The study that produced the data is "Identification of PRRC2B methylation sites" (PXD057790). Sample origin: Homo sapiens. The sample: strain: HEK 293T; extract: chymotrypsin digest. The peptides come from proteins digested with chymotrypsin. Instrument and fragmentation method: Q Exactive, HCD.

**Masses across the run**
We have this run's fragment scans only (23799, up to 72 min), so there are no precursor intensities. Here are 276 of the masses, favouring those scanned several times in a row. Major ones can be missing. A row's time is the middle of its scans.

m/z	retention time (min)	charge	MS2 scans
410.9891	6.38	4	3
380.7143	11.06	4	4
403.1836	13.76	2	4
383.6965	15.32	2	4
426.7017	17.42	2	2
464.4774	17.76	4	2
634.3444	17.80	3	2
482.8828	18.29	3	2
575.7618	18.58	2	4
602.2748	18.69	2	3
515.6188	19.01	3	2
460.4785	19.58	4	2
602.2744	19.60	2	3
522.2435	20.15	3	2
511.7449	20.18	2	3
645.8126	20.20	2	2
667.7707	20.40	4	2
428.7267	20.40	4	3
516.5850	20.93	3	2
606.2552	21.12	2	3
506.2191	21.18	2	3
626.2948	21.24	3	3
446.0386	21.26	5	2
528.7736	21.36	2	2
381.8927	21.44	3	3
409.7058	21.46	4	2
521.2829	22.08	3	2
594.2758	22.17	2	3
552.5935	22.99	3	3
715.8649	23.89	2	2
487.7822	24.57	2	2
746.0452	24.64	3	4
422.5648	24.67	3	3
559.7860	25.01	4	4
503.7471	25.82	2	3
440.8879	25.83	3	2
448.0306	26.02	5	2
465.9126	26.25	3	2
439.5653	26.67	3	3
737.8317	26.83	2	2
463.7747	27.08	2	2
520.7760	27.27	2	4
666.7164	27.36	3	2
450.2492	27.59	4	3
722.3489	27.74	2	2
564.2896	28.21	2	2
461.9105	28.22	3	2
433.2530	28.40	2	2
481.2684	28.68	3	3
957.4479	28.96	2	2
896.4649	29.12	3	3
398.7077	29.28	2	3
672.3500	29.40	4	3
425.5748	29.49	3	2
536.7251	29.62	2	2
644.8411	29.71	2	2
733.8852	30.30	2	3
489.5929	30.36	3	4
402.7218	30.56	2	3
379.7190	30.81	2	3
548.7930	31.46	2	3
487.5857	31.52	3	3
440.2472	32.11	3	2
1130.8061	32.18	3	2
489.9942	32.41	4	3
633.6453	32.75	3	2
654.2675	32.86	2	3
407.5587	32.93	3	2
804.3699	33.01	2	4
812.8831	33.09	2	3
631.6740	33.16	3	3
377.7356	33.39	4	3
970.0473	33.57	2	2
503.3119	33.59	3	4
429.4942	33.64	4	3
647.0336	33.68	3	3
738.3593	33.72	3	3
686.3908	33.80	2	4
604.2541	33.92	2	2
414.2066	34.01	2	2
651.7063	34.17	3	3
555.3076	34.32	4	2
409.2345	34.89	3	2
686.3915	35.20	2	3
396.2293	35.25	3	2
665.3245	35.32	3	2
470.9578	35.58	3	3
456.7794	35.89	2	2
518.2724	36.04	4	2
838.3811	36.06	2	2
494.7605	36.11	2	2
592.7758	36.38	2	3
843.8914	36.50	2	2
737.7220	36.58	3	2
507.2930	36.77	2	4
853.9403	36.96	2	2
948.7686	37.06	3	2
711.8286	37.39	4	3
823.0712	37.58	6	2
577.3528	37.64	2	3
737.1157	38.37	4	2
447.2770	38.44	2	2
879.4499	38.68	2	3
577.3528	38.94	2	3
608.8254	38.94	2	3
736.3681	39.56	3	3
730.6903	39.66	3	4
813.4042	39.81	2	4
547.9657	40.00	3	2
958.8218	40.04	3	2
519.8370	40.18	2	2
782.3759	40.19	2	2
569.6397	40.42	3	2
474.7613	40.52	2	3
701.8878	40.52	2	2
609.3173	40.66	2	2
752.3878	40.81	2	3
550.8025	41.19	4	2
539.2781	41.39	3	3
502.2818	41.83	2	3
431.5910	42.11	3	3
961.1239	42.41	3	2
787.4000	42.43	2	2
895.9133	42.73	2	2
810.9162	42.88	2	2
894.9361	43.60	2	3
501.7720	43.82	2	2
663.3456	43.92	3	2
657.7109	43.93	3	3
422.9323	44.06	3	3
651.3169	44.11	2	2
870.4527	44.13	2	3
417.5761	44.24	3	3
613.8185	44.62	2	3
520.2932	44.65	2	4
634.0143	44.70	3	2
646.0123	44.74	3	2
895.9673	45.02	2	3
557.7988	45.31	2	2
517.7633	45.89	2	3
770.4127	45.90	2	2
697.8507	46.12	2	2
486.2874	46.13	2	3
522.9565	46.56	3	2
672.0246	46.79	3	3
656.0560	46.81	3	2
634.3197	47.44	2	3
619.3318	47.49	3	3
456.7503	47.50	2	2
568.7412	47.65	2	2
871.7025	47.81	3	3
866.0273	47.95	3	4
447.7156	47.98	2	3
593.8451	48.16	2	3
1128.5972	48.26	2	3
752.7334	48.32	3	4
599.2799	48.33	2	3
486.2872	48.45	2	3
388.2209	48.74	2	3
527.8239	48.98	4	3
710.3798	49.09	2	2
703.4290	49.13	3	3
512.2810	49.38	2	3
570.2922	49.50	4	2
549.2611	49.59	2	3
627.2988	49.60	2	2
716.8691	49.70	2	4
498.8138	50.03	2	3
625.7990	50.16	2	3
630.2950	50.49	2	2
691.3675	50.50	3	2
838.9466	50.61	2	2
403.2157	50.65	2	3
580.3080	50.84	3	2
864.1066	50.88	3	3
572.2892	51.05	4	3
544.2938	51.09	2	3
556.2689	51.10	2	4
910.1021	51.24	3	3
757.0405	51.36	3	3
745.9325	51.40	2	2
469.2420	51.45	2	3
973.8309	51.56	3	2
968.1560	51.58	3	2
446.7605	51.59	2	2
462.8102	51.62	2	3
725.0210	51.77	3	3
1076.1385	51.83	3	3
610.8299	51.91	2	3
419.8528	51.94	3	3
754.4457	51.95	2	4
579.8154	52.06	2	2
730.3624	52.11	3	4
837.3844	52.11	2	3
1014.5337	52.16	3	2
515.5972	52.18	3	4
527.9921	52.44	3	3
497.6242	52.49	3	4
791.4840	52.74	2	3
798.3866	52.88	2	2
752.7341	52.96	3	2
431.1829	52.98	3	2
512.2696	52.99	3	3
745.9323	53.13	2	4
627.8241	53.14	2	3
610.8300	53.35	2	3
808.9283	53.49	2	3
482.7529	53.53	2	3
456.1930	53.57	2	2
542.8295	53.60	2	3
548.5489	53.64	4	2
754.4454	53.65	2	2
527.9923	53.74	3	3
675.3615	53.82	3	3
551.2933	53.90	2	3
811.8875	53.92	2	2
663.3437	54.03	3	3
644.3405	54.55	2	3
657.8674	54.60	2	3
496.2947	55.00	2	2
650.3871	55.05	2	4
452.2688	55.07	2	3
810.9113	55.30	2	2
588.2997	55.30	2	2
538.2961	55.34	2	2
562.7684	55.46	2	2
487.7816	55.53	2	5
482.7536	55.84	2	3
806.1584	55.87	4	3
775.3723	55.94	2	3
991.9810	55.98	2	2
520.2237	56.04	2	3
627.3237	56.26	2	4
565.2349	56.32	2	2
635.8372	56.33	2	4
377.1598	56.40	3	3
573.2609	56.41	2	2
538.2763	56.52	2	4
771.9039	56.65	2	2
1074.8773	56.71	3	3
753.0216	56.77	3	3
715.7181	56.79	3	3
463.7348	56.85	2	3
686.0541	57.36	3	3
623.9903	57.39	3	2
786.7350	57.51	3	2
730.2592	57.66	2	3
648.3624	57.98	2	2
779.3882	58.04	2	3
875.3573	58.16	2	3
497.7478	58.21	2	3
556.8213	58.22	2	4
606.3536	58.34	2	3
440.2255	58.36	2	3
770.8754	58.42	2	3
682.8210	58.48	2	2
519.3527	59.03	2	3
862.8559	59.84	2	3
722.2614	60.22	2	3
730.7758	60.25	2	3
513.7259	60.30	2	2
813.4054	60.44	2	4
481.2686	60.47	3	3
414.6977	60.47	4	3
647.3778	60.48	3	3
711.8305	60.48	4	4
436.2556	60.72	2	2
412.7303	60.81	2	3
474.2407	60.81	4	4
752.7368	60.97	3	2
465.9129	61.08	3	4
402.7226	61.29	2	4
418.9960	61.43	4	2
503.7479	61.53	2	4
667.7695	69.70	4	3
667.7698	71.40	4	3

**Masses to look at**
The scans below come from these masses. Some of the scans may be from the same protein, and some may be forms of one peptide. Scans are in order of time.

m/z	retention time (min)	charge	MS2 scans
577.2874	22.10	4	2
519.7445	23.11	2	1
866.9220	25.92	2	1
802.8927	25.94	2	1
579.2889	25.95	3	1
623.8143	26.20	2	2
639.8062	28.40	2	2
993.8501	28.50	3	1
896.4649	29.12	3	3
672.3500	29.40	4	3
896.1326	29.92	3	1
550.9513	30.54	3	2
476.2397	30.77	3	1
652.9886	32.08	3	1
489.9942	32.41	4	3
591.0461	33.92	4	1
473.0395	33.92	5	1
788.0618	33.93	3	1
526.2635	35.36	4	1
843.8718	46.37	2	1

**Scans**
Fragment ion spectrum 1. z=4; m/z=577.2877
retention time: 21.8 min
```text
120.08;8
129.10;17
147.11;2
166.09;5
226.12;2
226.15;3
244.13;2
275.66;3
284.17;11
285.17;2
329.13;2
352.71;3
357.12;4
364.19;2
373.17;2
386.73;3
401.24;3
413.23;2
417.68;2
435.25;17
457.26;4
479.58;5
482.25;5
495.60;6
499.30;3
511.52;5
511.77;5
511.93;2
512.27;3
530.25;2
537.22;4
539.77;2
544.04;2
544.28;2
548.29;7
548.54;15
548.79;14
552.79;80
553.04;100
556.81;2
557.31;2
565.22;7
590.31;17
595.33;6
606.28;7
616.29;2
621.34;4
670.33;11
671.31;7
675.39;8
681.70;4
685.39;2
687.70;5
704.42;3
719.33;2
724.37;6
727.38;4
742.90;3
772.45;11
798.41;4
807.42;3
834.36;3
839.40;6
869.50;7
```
Ions assigned: 166.09: y1 +F, 675.39: y5, 772.45: y6 +P, 386.73: y6^2, 869.50: y7 +P, 435.25: y7^2, 499.30: y8^2 +K, 556.81: y9^2 +D, 621.34: y10^2 +E, 685.39: y11^2 +K, 457.26: y11^3, 742.90: y12^2 +D, 495.60: y12^3, 807.42: y13^2 +E, 285.17: b2 +RQ, 413.23: b3 +Q, 719.33: b11^2, 798.41: y13-H2O^2, 482.25: b4-H3PO4, 595.33: b5-H3PO4, 724.37: b6-H3PO4, 839.40: b7-H3PO4, 670.33: b11-H3PO4^2, 552.79: parent-H3PO4^4, 226.15: int(KP), 244.13: int(DK), 373.17: int(EDK), 704.42: int(PPPRQK), 120.08: imm. F, 553.04: parent-H3PO4^4 M+1
Best candidate: RQQS(ph)IEDKEDKPPPRQKF
Posterior probability: 0.98
Alternatives: none
From: Protein PRRC2B (PRRC2B, Q5JSZ5)

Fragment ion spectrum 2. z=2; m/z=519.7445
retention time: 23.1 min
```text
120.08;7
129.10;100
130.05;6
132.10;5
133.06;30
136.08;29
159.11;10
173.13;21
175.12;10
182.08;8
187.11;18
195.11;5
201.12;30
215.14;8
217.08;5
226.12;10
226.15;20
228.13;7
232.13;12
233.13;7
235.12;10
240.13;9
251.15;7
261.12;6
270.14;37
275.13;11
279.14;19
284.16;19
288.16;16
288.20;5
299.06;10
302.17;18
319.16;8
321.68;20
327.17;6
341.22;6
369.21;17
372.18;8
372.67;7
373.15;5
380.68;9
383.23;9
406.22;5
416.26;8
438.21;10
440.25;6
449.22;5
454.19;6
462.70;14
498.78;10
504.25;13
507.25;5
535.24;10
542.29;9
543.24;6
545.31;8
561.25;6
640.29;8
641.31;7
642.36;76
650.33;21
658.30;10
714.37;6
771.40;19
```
Ions assigned: 132.10: y1 +L, 279.14: y2 +M(ox), 504.25: y4 +PQ, 641.31: y5 +H, 438.21: y7^2 +PH, 261.12: b2 +YP, 535.24: b4 +HH, 380.68: b6^2 +PQ, 454.19: b7^2 +M(ox), 215.14: y2-CH4SO, 714.37: y6-CH4SO, 233.13: a2, 507.25: a4, 136.08: imm. Y
Best candidate: YPHHPQM(ox)L
Posterior probability: 0.90
Alternatives: none
From: Protein PRRC2B (PRRC2B, Q5JSZ5)

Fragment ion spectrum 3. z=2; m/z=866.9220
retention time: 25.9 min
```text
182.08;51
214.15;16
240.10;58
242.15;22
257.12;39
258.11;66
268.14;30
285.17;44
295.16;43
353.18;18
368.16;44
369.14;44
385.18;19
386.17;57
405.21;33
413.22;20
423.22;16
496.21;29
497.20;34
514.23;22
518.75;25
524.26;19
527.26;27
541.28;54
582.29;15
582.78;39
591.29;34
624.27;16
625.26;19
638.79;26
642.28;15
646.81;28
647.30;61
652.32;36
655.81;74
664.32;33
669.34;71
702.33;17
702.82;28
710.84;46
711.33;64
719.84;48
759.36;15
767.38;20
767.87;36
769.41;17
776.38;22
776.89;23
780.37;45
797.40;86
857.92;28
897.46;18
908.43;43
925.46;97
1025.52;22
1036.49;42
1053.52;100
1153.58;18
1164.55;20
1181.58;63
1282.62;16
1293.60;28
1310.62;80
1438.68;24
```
Ions assigned: 182.08: y1 +Y, 295.16: y2 +L, 423.22: y3 +Q, 285.17: b2 +QR, 413.22: b3 +Q, 541.28: b4 +Q, 669.34: b5 +Q, 797.40: b6 +Q, 925.46: b7 +Q, 1053.52: b8 +Q, 527.26: b8^2, 1181.58: b9 +Q, 591.29: b9^2, 1310.62: b10 +E, 655.81: b10^2, 1438.68: b11 +Q, 719.84: b11^2, 776.38: b12^2 +L, 405.21: y3-H2O, 268.14: b2-NH3, 524.26: b4-NH3, 652.32: b5-NH3, 780.37: b6-NH3, 908.43: b7-NH3, 1036.49: b8-NH3, 518.75: b8-NH3^2, 1164.55: b9-NH3, 582.29: b9-H2O^2, 582.78: b9-NH3^2, 1293.60: b10-NH3, 646.81: b10-H2O^2, 647.30: b10-NH3^2, 710.84: b11-H2O^2, 711.33: b11-NH3^2, 767.38: b12-H2O^2, 767.87: b12-NH3^2, 769.41: a6, 897.46: a7, 1025.52: a8, 1153.58: a9, 1282.62: a10, 857.92: parent-H2O^2, 214.15: int(QL-CO), 240.10: int(QE-H2O), 242.15: int(QL), 257.12: int(QQ), 258.11: int(QE), 368.16: int(QQE-H2O), 385.18: int(QQQ), 386.17: int(QQE), 514.23: int(QQQE), 776.89: b12^2 M+1
Best candidate: QRQQQQQQQEQLY
Posterior probability: 0.99
Alternatives: none
From: Protein PRRC2B (PRRC2B, Q5JSZ5)

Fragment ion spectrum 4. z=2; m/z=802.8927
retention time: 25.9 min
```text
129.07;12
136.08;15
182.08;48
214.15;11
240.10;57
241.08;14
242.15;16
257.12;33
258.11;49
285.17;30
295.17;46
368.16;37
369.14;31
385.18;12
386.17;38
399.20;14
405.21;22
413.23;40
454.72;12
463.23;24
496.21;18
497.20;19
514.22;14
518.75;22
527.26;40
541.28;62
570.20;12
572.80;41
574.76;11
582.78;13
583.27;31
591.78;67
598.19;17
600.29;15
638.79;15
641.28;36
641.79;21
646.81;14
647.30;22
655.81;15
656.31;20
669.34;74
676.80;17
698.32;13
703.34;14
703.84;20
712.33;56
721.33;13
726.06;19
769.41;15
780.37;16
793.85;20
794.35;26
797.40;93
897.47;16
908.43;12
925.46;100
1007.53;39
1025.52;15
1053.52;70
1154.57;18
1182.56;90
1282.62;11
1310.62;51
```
Compared with scan 3, this peptide measures about 128.06 Da lighter. Recurring here: that scan's y1 and y2. Shifted by that mass: scan 3's b3 to 285.17 (b2 here), b4 to 413.23 (b3 here), b5 to 541.28 (b4 here), b6 to 669.34 (b5 here), b7 to 797.40 (b6 here).
Ions assigned: 182.08: y1 +Y, 295.17: y2 +L, 285.17: b2 +RQ, 413.23: b3 +Q, 541.28: b4 +Q, 669.34: b5 +Q, 797.40: b6 +Q, 399.20: b6^2, 925.46: b7 +Q, 463.23: b7^2, 1053.52: b8 +Q, 527.26: b8^2, 1182.56: b9 +E, 591.78: b9^2, 1310.62: b10 +Q, 655.81: b10^2, 405.21: y3-H2O, 780.37: b6-NH3, 908.43: b7-NH3, 454.72: b7-NH3^2, 518.75: b8-NH3^2, 582.78: b9-H2O^2, 583.27: b9-NH3^2, 646.81: b10-H2O^2, 647.30: b10-NH3^2, 703.34: b11-H2O^2, 703.84: b11-NH3^2, 769.41: a6, 1025.52: a8, 1154.57: a9, 1282.62: a10, 214.15: int(QL-CO), 240.10: int(QE-H2O), 242.15: int(QL), 257.12: int(QQ), 258.11: int(QE), 368.16: int(QQE-H2O), 385.18: int(QQQ), 386.17: int(QQE), 514.22: int(QQQE), 136.08: imm. Y, 656.31: b10^2 M+1
Best candidate: RQQQQQQQEQLY
Posterior probability: 0.99
Alternatives: none
From: Protein PRRC2B (PRRC2B, Q5JSZ5)

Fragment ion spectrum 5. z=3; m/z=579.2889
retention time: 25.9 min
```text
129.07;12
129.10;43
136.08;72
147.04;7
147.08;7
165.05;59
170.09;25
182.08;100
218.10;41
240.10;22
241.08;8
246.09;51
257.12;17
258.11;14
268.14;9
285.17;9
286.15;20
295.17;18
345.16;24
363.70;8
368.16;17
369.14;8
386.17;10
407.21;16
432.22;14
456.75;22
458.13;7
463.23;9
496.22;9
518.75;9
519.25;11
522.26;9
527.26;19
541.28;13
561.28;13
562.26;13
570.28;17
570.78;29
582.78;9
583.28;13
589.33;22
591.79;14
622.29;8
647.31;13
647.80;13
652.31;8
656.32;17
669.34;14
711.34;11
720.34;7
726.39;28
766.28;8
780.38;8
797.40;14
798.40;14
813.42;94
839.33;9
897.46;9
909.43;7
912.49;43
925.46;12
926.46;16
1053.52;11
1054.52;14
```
Ions assigned: 182.08: y1 +Y, 295.17: y2 +L, 285.17: b2 +QR, 541.28: b4 +QQ, 669.34: b5 +Q, 797.40: b6 +Q, 925.46: b7 +Q, 463.23: b7^2, 1053.52: b8 +Q, 527.26: b8^2, 268.14: b2-NH3, 652.31: b5-NH3, 780.38: b6-NH3, 518.75: b8-NH3^2, 582.78: b9-NH3^2, 897.46: a7, 368.16: int(QQE-H2O), 386.17: int(QQE), 136.08: imm. Y, 519.25: b8-NH3^2 M+1, 583.28: b9-NH3^2 M+1, 798.40: b6 M+1, 926.46: b7 M+1, 1054.52: b8 M+1
Best candidate: QRQQQQQQQEQLY isolated at M+3
Posterior probability: 0.98
Alternatives: none
From: Protein PRRC2B (PRRC2B, Q5JSZ5)

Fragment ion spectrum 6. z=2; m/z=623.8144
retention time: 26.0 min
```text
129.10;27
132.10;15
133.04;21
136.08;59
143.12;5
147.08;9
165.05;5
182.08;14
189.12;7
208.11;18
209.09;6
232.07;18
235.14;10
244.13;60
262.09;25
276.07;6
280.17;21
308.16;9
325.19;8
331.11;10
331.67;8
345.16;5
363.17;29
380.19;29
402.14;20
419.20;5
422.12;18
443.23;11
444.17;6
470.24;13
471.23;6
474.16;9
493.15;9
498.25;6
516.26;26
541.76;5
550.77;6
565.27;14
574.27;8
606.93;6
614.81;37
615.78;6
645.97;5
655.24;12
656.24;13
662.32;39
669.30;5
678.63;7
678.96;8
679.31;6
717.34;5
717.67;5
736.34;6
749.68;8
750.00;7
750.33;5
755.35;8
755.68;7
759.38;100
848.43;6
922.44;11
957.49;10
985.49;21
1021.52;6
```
Ions assigned: 147.08: y1 +Q, 244.13: y2 +P, 565.27: y5 +PSH, 662.32: y6 +P, 331.67: y6^2, 759.38: y7 +P, 380.19: y7^2, 922.44: y8 +Y, 1021.52: y9 +V, 325.19: b3 +QPV, 208.11: b2-H2O, 209.09: b2-NH3, 308.16: b3-NH3, 470.24: b4-H2O, 848.43: b8-H2O, 985.49: b9-H2O, 614.81: parent-H2O^2, 419.20: int(PPSH), 516.26: int(PPPSH), 136.08: imm. Y
Best candidate: QPVYPPPSHPQ
Posterior probability: 0.99
Alternatives: none
From: Protein PRRC2B (PRRC2B, Q5JSZ5)

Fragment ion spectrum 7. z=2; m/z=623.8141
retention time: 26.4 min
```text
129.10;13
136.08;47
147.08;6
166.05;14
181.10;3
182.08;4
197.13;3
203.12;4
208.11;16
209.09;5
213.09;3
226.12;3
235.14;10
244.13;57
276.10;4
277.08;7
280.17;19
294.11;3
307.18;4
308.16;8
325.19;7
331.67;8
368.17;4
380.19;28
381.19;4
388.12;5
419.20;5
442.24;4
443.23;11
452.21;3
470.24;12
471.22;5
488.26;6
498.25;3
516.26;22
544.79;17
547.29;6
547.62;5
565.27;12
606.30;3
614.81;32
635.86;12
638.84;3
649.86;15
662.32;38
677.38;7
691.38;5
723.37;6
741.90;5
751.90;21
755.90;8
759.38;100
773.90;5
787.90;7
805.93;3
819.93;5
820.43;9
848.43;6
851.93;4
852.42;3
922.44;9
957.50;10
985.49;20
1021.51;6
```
The same precursor as scan 6 and at about the same time. Shared peaks include that scan's y2, y5, y6, y6^2, y7, y7^2, y8 and y9.
Ions assigned: 147.08: y1 +Q, 244.13: y2 +P, 381.19: y3 +H, 565.27: y5 +PS, 662.32: y6 +P, 331.67: y6^2, 759.38: y7 +P, 380.19: y7^2, 922.44: y8 +Y, 1021.51: y9 +V, 226.12: b2 +QP, 325.19: b3 +V, 208.11: b2-H2O, 209.09: b2-NH3, 307.18: b3-H2O, 308.16: b3-NH3, 470.24: b4-H2O, 471.22: b4-NH3, 848.43: b8-H2O, 985.49: b9-H2O, 614.81: parent-H2O^2, 197.13: int(PV), 419.20: int(PPSH), 516.26: int(PPPSH), 136.08: imm. Y
Best candidate: QPVYPPPSHPQ
Posterior probability: 0.99
Alternatives: none
From: Protein PRRC2B (PRRC2B, Q5JSZ5)

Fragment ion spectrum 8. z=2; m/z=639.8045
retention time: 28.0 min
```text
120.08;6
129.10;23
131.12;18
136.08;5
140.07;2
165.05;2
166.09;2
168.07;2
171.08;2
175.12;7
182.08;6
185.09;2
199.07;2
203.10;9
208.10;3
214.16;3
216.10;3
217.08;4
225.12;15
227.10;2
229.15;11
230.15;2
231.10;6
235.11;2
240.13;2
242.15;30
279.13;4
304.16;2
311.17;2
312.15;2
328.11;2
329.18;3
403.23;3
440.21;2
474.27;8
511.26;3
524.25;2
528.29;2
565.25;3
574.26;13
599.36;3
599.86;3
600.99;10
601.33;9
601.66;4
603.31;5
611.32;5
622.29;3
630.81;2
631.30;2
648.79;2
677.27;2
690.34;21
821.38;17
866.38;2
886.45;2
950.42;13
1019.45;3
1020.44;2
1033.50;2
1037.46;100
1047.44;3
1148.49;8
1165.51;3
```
Ions assigned: 175.12: y1 +R, 304.16: y2 +E, 403.23: y3 +V, 474.27: y4 +A, 603.31: y5 +E, 690.34: y6 +S, 821.38: y7 +M, 950.42: y8 +E, 1037.46: y9 +S, 1165.51: y10 +Q, 242.15: b2 +IQ, 329.18: b3 +S, 1019.45: y9-H2O, 1020.44: y9-NH3, 1148.49: y10-NH3, 574.26: y10-H2O^2, 225.12: b2-NH3, 311.17: b3-H2O, 312.15: b3-NH3, 440.21: b4-H2O, 214.16: a2, 199.07: int(SE-H2O), 216.10: int(QS), 217.08: int(SE)
Best candidate: IQSEMSEAVER
Posterior probability: 0.99
Alternatives: none
From: Protein PRRC2B (PRRC2B, Q5JSZ5)

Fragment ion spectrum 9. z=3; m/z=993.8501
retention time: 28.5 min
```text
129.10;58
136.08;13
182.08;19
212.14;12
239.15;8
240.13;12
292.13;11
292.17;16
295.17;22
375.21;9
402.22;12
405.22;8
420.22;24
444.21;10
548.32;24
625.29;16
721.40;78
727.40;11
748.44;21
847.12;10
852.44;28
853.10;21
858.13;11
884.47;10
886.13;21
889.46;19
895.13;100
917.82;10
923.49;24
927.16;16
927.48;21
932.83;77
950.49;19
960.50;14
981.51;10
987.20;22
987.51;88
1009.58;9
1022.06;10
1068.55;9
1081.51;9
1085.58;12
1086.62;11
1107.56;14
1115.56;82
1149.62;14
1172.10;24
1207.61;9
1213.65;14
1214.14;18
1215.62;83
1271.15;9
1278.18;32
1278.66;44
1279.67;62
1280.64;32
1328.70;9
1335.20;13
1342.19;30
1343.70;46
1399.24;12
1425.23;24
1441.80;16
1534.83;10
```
Ions assigned: 182.08: y1 +Y, 295.17: y2 +L, 1115.56: y17^2, 1172.10: y18^2 +L, 1215.62: y19^2 +S, 1279.67: y20^2 +K, 1343.70: y21^2 +Q, 1425.23: y22^2 +Y, 950.49: y22^3, 292.17: b2 +KY, 420.22: b3 +Q, 548.32: b4 +K, 748.44: b6 +SL, 1085.58: b17^2, 1149.62: b18^2 +Q, 1213.65: b19^2 +Q, 1278.18: b20^2 +E, 1342.19: b21^2 +Q, 405.22: y3-H2O, 1271.15: y20-NH3^2, 402.22: b3-H2O, 987.51: parent-NH3^3, 292.13: int(YQ), 136.08: imm. Y
Best candidate: KYQKSLPPRFQRQQQQQQQEQLY isolated at M+2
Posterior probability: 0.99
Alternatives: none
From: Protein PRRC2B (PRRC2B, Q5JSZ5)

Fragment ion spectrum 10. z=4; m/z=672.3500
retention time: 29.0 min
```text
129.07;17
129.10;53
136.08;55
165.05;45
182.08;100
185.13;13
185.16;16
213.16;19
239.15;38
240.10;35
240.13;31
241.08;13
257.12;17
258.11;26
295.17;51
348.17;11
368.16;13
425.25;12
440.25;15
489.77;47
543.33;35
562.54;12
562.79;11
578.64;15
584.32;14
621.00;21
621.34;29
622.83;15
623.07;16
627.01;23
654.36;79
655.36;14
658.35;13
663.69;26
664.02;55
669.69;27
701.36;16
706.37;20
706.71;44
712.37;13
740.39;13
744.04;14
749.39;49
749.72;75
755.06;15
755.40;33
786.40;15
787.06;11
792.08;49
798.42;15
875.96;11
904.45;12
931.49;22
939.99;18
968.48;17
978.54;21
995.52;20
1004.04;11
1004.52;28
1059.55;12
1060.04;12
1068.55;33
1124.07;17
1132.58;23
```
Compared with scan 3, the neutral mass is about 953.54 Da heavier. Recurring here: that scan's y1 and y2. Moved by the same mass, divided by the ion's charge: scan 3's b8^2 to 1004.04 (b16^2 here), b10^2 to 1132.58 (b18^2 here).
Ions assigned: 182.08: y1 +Y, 295.17: y2 +L, 744.04: y17^3, 875.96: b14^2, 584.32: b14^3, 939.99: b15^2 +Q, 627.01: b15^3, 1004.04: b16^2 +Q, 669.69: b16^3, 712.37: b17^3 +Q, 1132.58: b18^2 +E, 755.40: b18^3, 239.15: b2-H2O, 240.13: b2-NH3, 440.25: b4-NH3, 931.49: b15-NH3^2, 995.52: b16-NH3^2, 1059.55: b17-NH3^2, 1124.07: b18-NH3^2, 136.08: imm. Y
Best candidate: QKSLPPRFQRQQQQQQQEQLY
Posterior probability: 0.90
Alternatives: none
From: Protein PRRC2B (PRRC2B, Q5JSZ5)

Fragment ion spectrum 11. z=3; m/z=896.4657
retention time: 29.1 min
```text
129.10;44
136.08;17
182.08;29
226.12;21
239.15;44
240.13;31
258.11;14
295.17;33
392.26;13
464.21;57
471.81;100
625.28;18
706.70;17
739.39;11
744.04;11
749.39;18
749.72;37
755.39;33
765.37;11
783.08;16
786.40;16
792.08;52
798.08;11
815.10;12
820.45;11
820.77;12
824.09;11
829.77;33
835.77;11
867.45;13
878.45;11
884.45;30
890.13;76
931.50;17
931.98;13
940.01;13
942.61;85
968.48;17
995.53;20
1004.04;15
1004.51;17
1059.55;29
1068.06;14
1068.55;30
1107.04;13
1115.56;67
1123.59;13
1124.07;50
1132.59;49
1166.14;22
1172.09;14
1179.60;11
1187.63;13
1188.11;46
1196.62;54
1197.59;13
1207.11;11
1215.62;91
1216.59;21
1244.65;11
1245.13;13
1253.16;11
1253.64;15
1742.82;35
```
Ions assigned: 182.08: y1 +Y, 295.17: y2 +L, 1115.56: y17^2, 1215.62: y19^2 +SL, 940.01: b15^2, 1004.04: b16^2 +Q, 1068.06: b17^2 +Q, 1132.59: b18^2 +E, 1196.62: b19^2 +Q, 1253.16: b20^2 +L, 1107.04: y17-NH3^2, 1207.11: y19-NH3^2, 239.15: b2-H2O, 240.13: b2-NH3, 867.45: b14-NH3^2, 931.50: b15-NH3^2, 995.53: b16-NH3^2, 1059.55: b17-NH3^2, 1123.59: b18-H2O^2, 1124.07: b18-NH3^2, 1188.11: b19-NH3^2, 1244.65: b20-NH3^2, 890.13: parent-H2O^3, 258.11: int(QE), 136.08: imm. Y, 1068.55: b17^2 M+1
Best candidate: QKSLPPRFQRQQQQQQQEQLY isolated at M+1
Posterior probability: 0.90
Alternatives: none
From: Protein PRRC2B (PRRC2B, Q5JSZ5)

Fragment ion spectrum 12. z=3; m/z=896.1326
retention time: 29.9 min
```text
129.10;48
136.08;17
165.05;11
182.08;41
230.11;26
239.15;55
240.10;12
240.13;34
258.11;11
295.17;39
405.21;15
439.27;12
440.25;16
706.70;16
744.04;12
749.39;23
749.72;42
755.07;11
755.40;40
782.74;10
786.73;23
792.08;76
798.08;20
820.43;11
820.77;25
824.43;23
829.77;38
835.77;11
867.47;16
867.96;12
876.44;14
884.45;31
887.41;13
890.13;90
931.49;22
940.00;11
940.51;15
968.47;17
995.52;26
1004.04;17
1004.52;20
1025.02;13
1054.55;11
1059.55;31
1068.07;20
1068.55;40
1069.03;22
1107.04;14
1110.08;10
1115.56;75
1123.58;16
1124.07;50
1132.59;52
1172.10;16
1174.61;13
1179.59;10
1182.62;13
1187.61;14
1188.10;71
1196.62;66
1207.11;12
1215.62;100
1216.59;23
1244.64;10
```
The same neutral mass as scan 10, in a different charge state. Recurring here: that scan's b15^2, b16^2, b18^2, y1 and y2.
Ions assigned: 182.08: y1 +Y, 295.17: y2 +L, 1115.56: y17^2, 1172.10: y18^2 +L, 1215.62: y19^2 +S, 940.00: b15^2, 1004.04: b16^2 +Q, 1068.07: b17^2 +Q, 1132.59: b18^2 +E, 1196.62: b19^2 +Q, 405.21: y3-H2O, 1107.04: y17-NH3^2, 1207.11: y19-NH3^2, 239.15: b2-H2O, 240.13: b2-NH3, 439.27: b4-H2O, 440.25: b4-NH3, 867.47: b14-NH3^2, 931.49: b15-NH3^2, 995.52: b16-NH3^2, 1059.55: b17-NH3^2, 1123.58: b18-H2O^2, 1124.07: b18-NH3^2, 1187.61: b19-H2O^2, 1188.10: b19-NH3^2, 1244.64: b20-NH3^2, 890.13: parent-H2O^3, 230.11: int(QE-CO), 240.10: int(QE-H2O), 258.11: int(QE), 136.08: imm. Y, 940.51: b15^2 M+1
Best candidate: QKSLPPRFQRQQQQQQQEQLY
Posterior probability: 0.90
Alternatives: none
From: Protein PRRC2B (PRRC2B, Q5JSZ5)

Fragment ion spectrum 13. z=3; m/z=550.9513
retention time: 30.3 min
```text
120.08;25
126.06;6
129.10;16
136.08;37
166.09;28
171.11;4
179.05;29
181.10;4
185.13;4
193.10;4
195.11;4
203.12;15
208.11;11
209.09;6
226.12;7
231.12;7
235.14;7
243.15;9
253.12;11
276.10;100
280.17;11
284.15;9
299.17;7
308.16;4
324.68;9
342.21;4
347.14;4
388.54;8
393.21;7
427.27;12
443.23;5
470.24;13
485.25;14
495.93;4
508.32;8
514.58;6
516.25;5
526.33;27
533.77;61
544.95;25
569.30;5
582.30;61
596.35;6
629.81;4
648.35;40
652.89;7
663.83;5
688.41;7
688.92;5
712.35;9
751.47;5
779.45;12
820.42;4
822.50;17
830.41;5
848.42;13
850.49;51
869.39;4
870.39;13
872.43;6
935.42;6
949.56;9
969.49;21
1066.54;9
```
Compared with scan 6, this peptide measures about 404.22 Da heavier. Moved by the same mass, divided by the ion's charge: that scan's y2 to 648.35 (y5 here), y5 to 969.49 (y8 here), y6 to 1066.54 (y9 here), y6^2 to 533.77 (y9^2 here), y7^2 to 582.30 (y10^2 here).
Ions assigned: 166.09: y1 +F, 648.35: y5, 324.68: y5^2, 393.21: y6^2 +H, 872.43: y7 +S, 969.49: y8 +P, 485.25: y8^2, 1066.54: y9 +P, 533.77: y9^2, 582.30: y10^2 +P, 663.83: y11^2 +Y, 226.12: b2 +QP, 208.11: b2-H2O, 209.09: b2-NH3, 308.16: b3-NH3, 470.24: b4-H2O, 544.95: parent-H2O^3, 195.11: int(PP), 516.25: int(PPPSH), 120.08: imm. F, 136.08: imm. Y
Best candidate: QPVYPPPSHPQRTF
Posterior probability: 0.99
Alternatives: none
From: Protein PRRC2B (PRRC2B, Q5JSZ5)

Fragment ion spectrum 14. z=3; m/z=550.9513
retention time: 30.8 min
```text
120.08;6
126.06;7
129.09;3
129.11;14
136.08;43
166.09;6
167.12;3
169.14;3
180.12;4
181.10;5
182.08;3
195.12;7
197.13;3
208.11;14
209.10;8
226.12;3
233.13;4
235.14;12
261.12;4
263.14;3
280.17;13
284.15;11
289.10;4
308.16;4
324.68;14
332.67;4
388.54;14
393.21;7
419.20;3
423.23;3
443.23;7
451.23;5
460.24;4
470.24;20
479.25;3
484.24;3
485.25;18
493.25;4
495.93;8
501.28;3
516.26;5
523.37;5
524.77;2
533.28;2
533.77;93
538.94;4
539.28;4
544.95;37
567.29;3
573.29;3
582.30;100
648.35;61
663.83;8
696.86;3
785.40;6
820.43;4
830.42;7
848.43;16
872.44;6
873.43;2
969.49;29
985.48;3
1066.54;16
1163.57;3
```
Same precursor as scan 13 and at about the same time. Recurring here: scan 13's y6^2, y7, y8, y8^2, y9, y9^2, y10^2 and y11^2.
Ions assigned: 423.23: y3 +RTF, 648.35: y5 +PQ, 324.68: y5^2, 785.40: y6 +H, 393.21: y6^2, 872.44: y7 +S, 969.49: y8 +P, 485.25: y8^2, 1066.54: y9 +P, 533.77: y9^2, 582.30: y10^2 +P, 663.83: y11^2 +Y, 226.12: b2 +QP, 533.28: y4-H2O, 524.77: y9-H2O^2, 573.29: y10-H2O^2, 308.16: b3-NH3, 470.24: b4-H2O, 567.29: b5-H2O, 848.43: b8-H2O, 985.48: b9-H2O, 493.25: b9-H2O^2, 544.95: parent-H2O^3, 233.13: int(YP-CO), 235.14: int(VY-CO), 261.12: int(YP), 263.14: int(VY), 419.20: int(PPSH), 516.26: int(PPPSH)
Best candidate: QPVYPPPSHPQRTF
Posterior probability: 0.99
Alternatives: none
From: Protein PRRC2B (PRRC2B, Q5JSZ5)

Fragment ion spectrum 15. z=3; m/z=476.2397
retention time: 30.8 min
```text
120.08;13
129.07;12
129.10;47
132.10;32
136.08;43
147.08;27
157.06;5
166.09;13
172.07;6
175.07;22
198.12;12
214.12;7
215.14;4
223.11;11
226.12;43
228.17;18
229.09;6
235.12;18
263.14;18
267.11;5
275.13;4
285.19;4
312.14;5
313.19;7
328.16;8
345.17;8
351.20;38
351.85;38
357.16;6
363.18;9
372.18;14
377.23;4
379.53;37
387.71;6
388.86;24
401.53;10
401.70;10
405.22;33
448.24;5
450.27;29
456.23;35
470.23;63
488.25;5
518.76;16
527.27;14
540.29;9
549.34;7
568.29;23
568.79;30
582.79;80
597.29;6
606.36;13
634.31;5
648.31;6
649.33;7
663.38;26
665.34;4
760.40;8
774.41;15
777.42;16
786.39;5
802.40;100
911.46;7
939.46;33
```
Ions assigned: 132.10: y1 +L, 263.14: y2 +M, 488.25: y4 +PQ, 405.22: b3 +RTF, 568.29: b4 +Y, 665.34: b5 +P, 802.40: b6 +H, 401.70: b6^2, 939.46: b7 +H, 470.23: b7^2, 518.76: b8^2 +P, 582.79: b9^2 +Q, 648.31: b10^2 +M, 377.23: a3, 540.29: a4, 774.41: a6, 911.46: a7, 198.12: int(PQ-CO), 226.12: int(PQ), 235.12: int(PH), 275.13: int(HH), 357.16: int(PQM), 363.18: int(HPQ), 597.29: int(PHHPQ), 120.08: imm. F, 136.08: imm. Y
Best candidate: RTFYPHHPQML
Posterior probability: 0.99
Alternatives: none
From: Protein PRRC2B (PRRC2B, Q5JSZ5)

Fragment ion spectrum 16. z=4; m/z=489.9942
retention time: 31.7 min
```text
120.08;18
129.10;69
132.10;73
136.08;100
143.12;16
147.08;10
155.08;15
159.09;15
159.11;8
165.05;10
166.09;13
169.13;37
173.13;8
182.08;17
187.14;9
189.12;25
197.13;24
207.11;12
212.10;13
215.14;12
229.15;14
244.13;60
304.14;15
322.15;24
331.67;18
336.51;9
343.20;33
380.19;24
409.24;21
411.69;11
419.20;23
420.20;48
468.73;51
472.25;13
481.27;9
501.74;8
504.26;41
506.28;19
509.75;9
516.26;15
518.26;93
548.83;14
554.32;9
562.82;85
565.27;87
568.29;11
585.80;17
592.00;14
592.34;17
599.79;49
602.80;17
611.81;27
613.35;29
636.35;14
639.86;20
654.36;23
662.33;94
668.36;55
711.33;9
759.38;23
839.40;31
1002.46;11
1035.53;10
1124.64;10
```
Against scan 6, this peptide measures about 710.33 Da heavier. The peaks in common include that scan's y1, y2, y5, y6, y6^2, y7 and y7^2. Moved by the same mass: scan 6's b3 to 1035.53 (b8 here).
Ions assigned: 147.08: y1 +Q, 244.13: y2 +P, 565.27: y5 +PSH, 662.33: y6 +P, 331.67: y6^2, 759.38: y7 +P, 380.19: y7^2, 839.40: b6, 420.20: b6^2, 468.73: b7^2 +P, 1035.53: b8 +V, 518.26: b8^2, 599.79: b9^2 +Y, 411.69: b6-NH3^2, 509.75: b8-NH3^2, 169.13: int(PV-CO), 197.13: int(PV), 304.14: int(PSH-H2O), 322.15: int(PSH), 419.20: int(PPSH), 516.26: int(PPPSH), 136.08: imm. Y, 159.09: imm. W
Best candidate: KMQHWQPVYPPPSHPQ
Posterior probability: 0.99
Alternatives: none
From: Protein PRRC2B (PRRC2B, Q5JSZ5)

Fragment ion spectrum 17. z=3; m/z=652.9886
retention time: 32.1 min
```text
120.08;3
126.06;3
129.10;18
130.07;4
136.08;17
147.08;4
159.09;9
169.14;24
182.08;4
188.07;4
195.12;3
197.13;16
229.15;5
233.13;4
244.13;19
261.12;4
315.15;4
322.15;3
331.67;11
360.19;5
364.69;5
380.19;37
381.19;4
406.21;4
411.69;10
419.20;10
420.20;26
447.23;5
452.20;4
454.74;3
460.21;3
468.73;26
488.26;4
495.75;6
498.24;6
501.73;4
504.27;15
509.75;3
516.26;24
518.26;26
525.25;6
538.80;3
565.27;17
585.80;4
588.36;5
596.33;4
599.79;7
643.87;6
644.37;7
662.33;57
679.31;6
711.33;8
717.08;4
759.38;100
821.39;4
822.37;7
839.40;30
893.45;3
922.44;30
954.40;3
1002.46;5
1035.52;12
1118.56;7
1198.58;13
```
Same neutral mass as scan 16, in a different charge state and at about the same time. Shared peaks include scan 16's b8^2, b9^2, y2, y5, y6, y6^2, y7 and y7^2.
Ions assigned: 244.13: y2 +PQ, 381.19: y3 +H, 565.27: y5 +PS, 662.33: y6 +P, 331.67: y6^2, 759.38: y7 +P, 380.19: y7^2, 922.44: y8 +Y, 1118.56: y10 +PV, 525.25: b4, 839.40: b6 +WQ, 420.20: b6^2, 468.73: b7^2 +P, 1035.52: b8 +V, 518.26: b8^2, 1198.58: b9 +Y, 599.79: b9^2, 821.39: b6-H2O, 822.37: b6-NH3, 411.69: b6-NH3^2, 460.21: b7-NH3^2, 509.75: b8-NH3^2, 197.13: int(PV), 261.12: int(YP), 315.15: int(WQ), 322.15: int(PSH), 360.19: int(PVY), 419.20: int(PPSH), 452.20: int(QHW), 516.26: int(PPPSH)
Best candidate: KMQHWQPVYPPPSHPQ
Posterior probability: 0.99
Alternatives: none
From: Protein PRRC2B (PRRC2B, Q5JSZ5)

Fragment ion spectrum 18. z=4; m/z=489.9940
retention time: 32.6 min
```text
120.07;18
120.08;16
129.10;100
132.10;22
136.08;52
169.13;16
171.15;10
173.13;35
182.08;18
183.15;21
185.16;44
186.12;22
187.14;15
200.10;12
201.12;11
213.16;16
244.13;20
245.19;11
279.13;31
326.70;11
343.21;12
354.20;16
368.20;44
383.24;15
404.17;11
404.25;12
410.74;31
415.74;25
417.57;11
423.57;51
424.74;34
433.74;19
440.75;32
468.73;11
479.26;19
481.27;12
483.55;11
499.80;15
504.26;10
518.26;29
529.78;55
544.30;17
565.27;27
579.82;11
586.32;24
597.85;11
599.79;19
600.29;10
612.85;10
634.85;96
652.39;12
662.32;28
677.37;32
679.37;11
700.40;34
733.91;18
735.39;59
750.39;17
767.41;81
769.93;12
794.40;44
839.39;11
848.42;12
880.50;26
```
The same precursor as scan 16. Shared peaks include that scan's b6, b7^2, b8^2, b9^2, y2, y5 and y6.
Ions assigned: 244.13: y2 +PQ, 565.27: y5 +PSH, 662.32: y6 +P, 839.39: b6, 468.73: b7^2 +P, 518.26: b8^2 +V, 599.79: b9^2 +Y, 136.08: imm. Y
Best candidate: KMQHWQPVYPPPSHPQ
Posterior probability: 0.90
Alternatives: none
From: Protein PRRC2B (PRRC2B, Q5JSZ5)

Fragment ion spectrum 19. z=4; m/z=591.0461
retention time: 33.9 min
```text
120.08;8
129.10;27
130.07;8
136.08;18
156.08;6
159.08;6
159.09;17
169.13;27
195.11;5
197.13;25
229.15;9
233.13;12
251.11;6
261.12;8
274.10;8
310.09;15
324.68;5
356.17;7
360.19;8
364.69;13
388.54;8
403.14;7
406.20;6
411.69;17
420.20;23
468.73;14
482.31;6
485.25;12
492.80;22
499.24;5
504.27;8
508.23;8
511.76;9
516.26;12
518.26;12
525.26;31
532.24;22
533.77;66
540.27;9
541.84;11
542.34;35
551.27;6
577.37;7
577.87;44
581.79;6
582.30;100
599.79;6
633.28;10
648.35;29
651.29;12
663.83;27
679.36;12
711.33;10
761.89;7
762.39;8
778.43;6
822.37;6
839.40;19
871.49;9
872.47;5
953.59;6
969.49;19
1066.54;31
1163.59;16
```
Compared with scan 16, the neutral mass is about 404.21 Da heavier. Shared peaks include scan 16's b6, b6^2, b7^2, b8^2 and b9^2. Moved by the same mass, divided by the ion's charge: scan 16's y2 to 648.35 (y5 here), y5 to 969.49 (y8 here), y6 to 1066.54 (y9 here), y6^2 to 533.77 (y9^2 here), y7 to 1163.59 (y10 here).
Ions assigned: 648.35: y5, 324.68: y5^2, 969.49: y8 +PSH, 485.25: y8^2, 1066.54: y9 +P, 533.77: y9^2, 1163.59: y10 +P, 582.30: y10^2, 388.54: y10^3, 663.83: y11^2 +Y, 761.89: y13^2 +PV, 525.26: b4, 711.33: b5 +W, 356.17: b5^2, 839.40: b6 +Q, 420.20: b6^2, 468.73: b7^2 +P, 518.26: b8^2 +V, 599.79: b9^2 +Y, 406.20: y3-NH3, 508.23: b4-NH3, 822.37: b6-NH3, 411.69: b6-NH3^2, 169.13: int(PV-CO), 195.11: int(PP), 197.13: int(PV), 233.13: int(YP-CO), 261.12: int(YP), 360.19: int(PVY), 120.08: imm. F, 136.08: imm. Y, 159.09: imm. W, 762.39: y13^2 M+1
Best candidate: KMQHWQPVYPPPSHPQRTF
Posterior probability: 0.99
Alternatives: none
From: Protein PRRC2B (PRRC2B, Q5JSZ5)

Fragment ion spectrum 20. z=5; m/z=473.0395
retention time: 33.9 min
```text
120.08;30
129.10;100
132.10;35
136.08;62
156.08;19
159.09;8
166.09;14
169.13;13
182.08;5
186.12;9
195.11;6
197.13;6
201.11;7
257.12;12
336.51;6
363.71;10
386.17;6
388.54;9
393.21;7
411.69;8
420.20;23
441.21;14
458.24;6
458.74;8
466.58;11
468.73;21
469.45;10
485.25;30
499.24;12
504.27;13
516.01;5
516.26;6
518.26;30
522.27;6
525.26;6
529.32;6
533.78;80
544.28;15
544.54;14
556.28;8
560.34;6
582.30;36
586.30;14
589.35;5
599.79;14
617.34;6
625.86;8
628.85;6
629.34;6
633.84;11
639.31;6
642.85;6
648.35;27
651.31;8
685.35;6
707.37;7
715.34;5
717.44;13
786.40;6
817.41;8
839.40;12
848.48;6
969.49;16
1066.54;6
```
The same neutral mass as scan 19, at another charge and at about the same time. The peaks in common include that scan's b9^2, y5, y8, y8^2, y9, y9^2, y10^2 and y10^3.
Ions assigned: 166.09: y1 +F, 648.35: y5, 393.21: y6^2 +H, 969.49: y8 +PS, 485.25: y8^2, 1066.54: y9 +P, 533.78: y9^2, 582.30: y10^2 +P, 388.54: y10^3, 525.26: b4, 839.40: b6 +WQ, 420.20: b6^2, 468.73: b7^2 +P, 518.26: b8^2 +V, 599.79: b9^2 +Y, 817.41: y14-NH3^2, 411.69: b6-NH3^2, 639.31: b10-H2O^2, 169.13: int(PV-CO), 195.11: int(PP), 197.13: int(PV), 120.08: imm. F, 136.08: imm. Y, 159.09: imm. W
Best candidate: KMQHWQPVYPPPSHPQRTF
Posterior probability: 0.99
Alternatives: none
From: Protein PRRC2B (PRRC2B, Q5JSZ5)

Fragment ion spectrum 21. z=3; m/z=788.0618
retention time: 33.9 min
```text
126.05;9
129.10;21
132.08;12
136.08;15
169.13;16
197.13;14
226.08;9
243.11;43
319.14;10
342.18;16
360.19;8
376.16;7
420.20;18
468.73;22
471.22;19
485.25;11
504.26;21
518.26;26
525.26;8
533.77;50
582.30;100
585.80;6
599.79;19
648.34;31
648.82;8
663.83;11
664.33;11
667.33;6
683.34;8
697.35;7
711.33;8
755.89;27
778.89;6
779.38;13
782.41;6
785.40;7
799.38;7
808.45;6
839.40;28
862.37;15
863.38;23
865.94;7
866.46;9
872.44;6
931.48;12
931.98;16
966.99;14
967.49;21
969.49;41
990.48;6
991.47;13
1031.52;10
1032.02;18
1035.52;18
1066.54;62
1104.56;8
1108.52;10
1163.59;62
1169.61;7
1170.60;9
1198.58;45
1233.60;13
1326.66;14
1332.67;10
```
Ions assigned: 648.34: y5, 785.40: y6 +H, 872.44: y7 +S, 969.49: y8 +P, 485.25: y8^2, 1066.54: y9 +P, 533.77: y9^2, 1163.59: y10 +P, 582.30: y10^2, 1326.66: y11 +Y, 663.83: y11^2, 525.26: b4, 711.33: b5 +W, 839.40: b6 +Q, 420.20: b6^2, 468.73: b7^2 +P, 1035.52: b8 +V, 518.26: b8^2, 1198.58: b9 +Y, 599.79: b9^2, 1108.52: y18-NH3^2, 683.34: a5, 169.13: int(PV-CO), 197.13: int(PV), 360.19: int(PVY), 136.08: imm. Y, 664.33: y11^2 M+1
Best candidate: KMQHWQPVYPPPSHPQRTF isolated at M+1
Posterior probability: 0.99
Alternatives: none
From: Protein PRRC2B (PRRC2B, Q5JSZ5)

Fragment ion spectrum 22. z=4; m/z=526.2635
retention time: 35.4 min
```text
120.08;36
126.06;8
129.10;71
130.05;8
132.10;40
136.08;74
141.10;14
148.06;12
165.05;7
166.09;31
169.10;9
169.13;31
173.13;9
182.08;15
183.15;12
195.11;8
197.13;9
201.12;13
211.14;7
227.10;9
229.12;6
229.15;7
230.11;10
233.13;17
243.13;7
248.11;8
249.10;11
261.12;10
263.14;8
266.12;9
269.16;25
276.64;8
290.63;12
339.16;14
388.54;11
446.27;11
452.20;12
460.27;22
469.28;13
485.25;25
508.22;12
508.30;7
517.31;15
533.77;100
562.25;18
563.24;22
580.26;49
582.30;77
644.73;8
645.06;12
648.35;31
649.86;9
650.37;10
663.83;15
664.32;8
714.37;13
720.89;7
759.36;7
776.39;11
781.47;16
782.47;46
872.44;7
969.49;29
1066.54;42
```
Against scan 19, this peptide measures about 259.13 Da lighter. Recurring here: scan 19's y5, y8, y8^2, y9, y9^2, y10^2, y10^3 and y11^2. Shifted by that mass, divided by the ion's charge: scan 19's b5 to 452.20 (b3 here), b6 to 580.26 (b4 here), b6^2 to 290.63 (b4^2 here), b7^2 to 339.16 (b5^2 here).
Ions assigned: 166.09: y1 +F, 648.35: y5, 872.44: y7 +SH, 969.49: y8 +P, 485.25: y8^2, 1066.54: y9 +P, 533.77: y9^2, 582.30: y10^2 +P, 388.54: y10^3, 663.83: y11^2 +Y, 266.12: b2 +QH, 452.20: b3 +W, 580.26: b4 +Q, 290.63: b4^2, 339.16: b5^2 +P, 776.39: b6 +V, 248.11: b2-H2O, 249.10: b2-NH3, 562.25: b4-H2O, 563.24: b4-NH3, 759.36: b6-NH3, 169.13: int(PV-CO), 195.11: int(PP), 197.13: int(PV), 233.13: int(YP-CO), 261.12: int(YP), 263.14: int(VY), 120.08: imm. F, 136.08: imm. Y
Best candidate: QHWQPVYPPPSHPQRTF
Posterior probability: 0.99
Alternatives: none
From: Protein PRRC2B (PRRC2B, Q5JSZ5)

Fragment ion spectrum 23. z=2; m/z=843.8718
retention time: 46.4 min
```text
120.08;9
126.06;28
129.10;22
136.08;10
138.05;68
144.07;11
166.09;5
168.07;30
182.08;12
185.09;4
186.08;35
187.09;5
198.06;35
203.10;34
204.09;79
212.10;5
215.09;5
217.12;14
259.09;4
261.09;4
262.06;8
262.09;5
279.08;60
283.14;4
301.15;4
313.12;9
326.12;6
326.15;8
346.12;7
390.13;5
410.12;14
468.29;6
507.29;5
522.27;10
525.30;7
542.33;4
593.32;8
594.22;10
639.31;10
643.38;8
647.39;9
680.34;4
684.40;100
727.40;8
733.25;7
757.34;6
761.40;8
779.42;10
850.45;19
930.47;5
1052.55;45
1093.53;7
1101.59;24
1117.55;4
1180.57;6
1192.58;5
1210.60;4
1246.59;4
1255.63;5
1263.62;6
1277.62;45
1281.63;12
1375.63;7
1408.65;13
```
Ions assigned: 217.12: y2 +PT, 684.40: y6, 930.47: y8 +MD, 1093.53: y9 +Y, 1180.57: y10 +S, 1277.62: y11 +P, 639.31: y11^2, 1408.65: y12 +M, 279.08: b2 +MM(ox), 410.12: b3 +M, 215.09: b2-CH4SO, 346.12: b3-CH4SO, 468.29: int(PRIT), 594.22: int(PSYMD), 136.08: imm. Y
Best candidate: MM(ox)MPSYMDPRITPT
Posterior probability: 0.70
Alternatives: M(ox)MMPSYMDPRITPT (prob. 0.25)
These differ only in where the modification sits.
From: Protein PRRC2B (PRRC2B, Q5JSZ5)

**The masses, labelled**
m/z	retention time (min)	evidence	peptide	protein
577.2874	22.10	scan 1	RQQS(ph)IEDKEDKPPPRQKF	PRRC2B
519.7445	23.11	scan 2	YPHHPQM(ox)L	PRRC2B
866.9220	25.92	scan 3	QRQQQQQQQEQLY	PRRC2B
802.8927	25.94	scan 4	RQQQQQQQEQLY	PRRC2B
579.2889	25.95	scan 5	QRQQQQQQQEQLY isolated at M+3	PRRC2B
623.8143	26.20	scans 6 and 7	QPVYPPPSHPQ	PRRC2B
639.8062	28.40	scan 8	IQSEMSEAVER	PRRC2B
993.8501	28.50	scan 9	KYQKSLPPRFQRQQQQQQQEQLY isolated at M+2	PRRC2B
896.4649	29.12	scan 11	QKSLPPRFQRQQQQQQQEQLY isolated at M+1	PRRC2B
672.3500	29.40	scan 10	QKSLPPRFQRQQQQQQQEQLY	PRRC2B
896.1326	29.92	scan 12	QKSLPPRFQRQQQQQQQEQLY	PRRC2B
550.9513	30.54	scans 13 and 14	QPVYPPPSHPQRTF	PRRC2B
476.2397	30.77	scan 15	RTFYPHHPQML	PRRC2B
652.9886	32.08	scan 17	KMQHWQPVYPPPSHPQ	PRRC2B
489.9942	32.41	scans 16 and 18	KMQHWQPVYPPPSHPQ	PRRC2B
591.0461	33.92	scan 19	KMQHWQPVYPPPSHPQRTF	PRRC2B
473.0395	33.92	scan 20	KMQHWQPVYPPPSHPQRTF	PRRC2B
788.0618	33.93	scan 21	KMQHWQPVYPPPSHPQRTF isolated at M+1	PRRC2B
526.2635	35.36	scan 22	QHWQPVYPPPSHPQRTF	PRRC2B
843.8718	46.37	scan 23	MM(ox)MPSYMDPRITPT (site uncertain)	PRRC2B

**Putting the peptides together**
- Scans 1, 2, 3, 4, 5, 6, 7, 8, 9, 10, 11, 12, 13, 14, 15, 16, 17, 18, 19, 20, 21, 22 and 23: 14 peptides of Protein PRRC2B (PRRC2B, Q5JSZ5). These scans cover residues 477-505, 619-668 and 675-688 of its 2229 residues.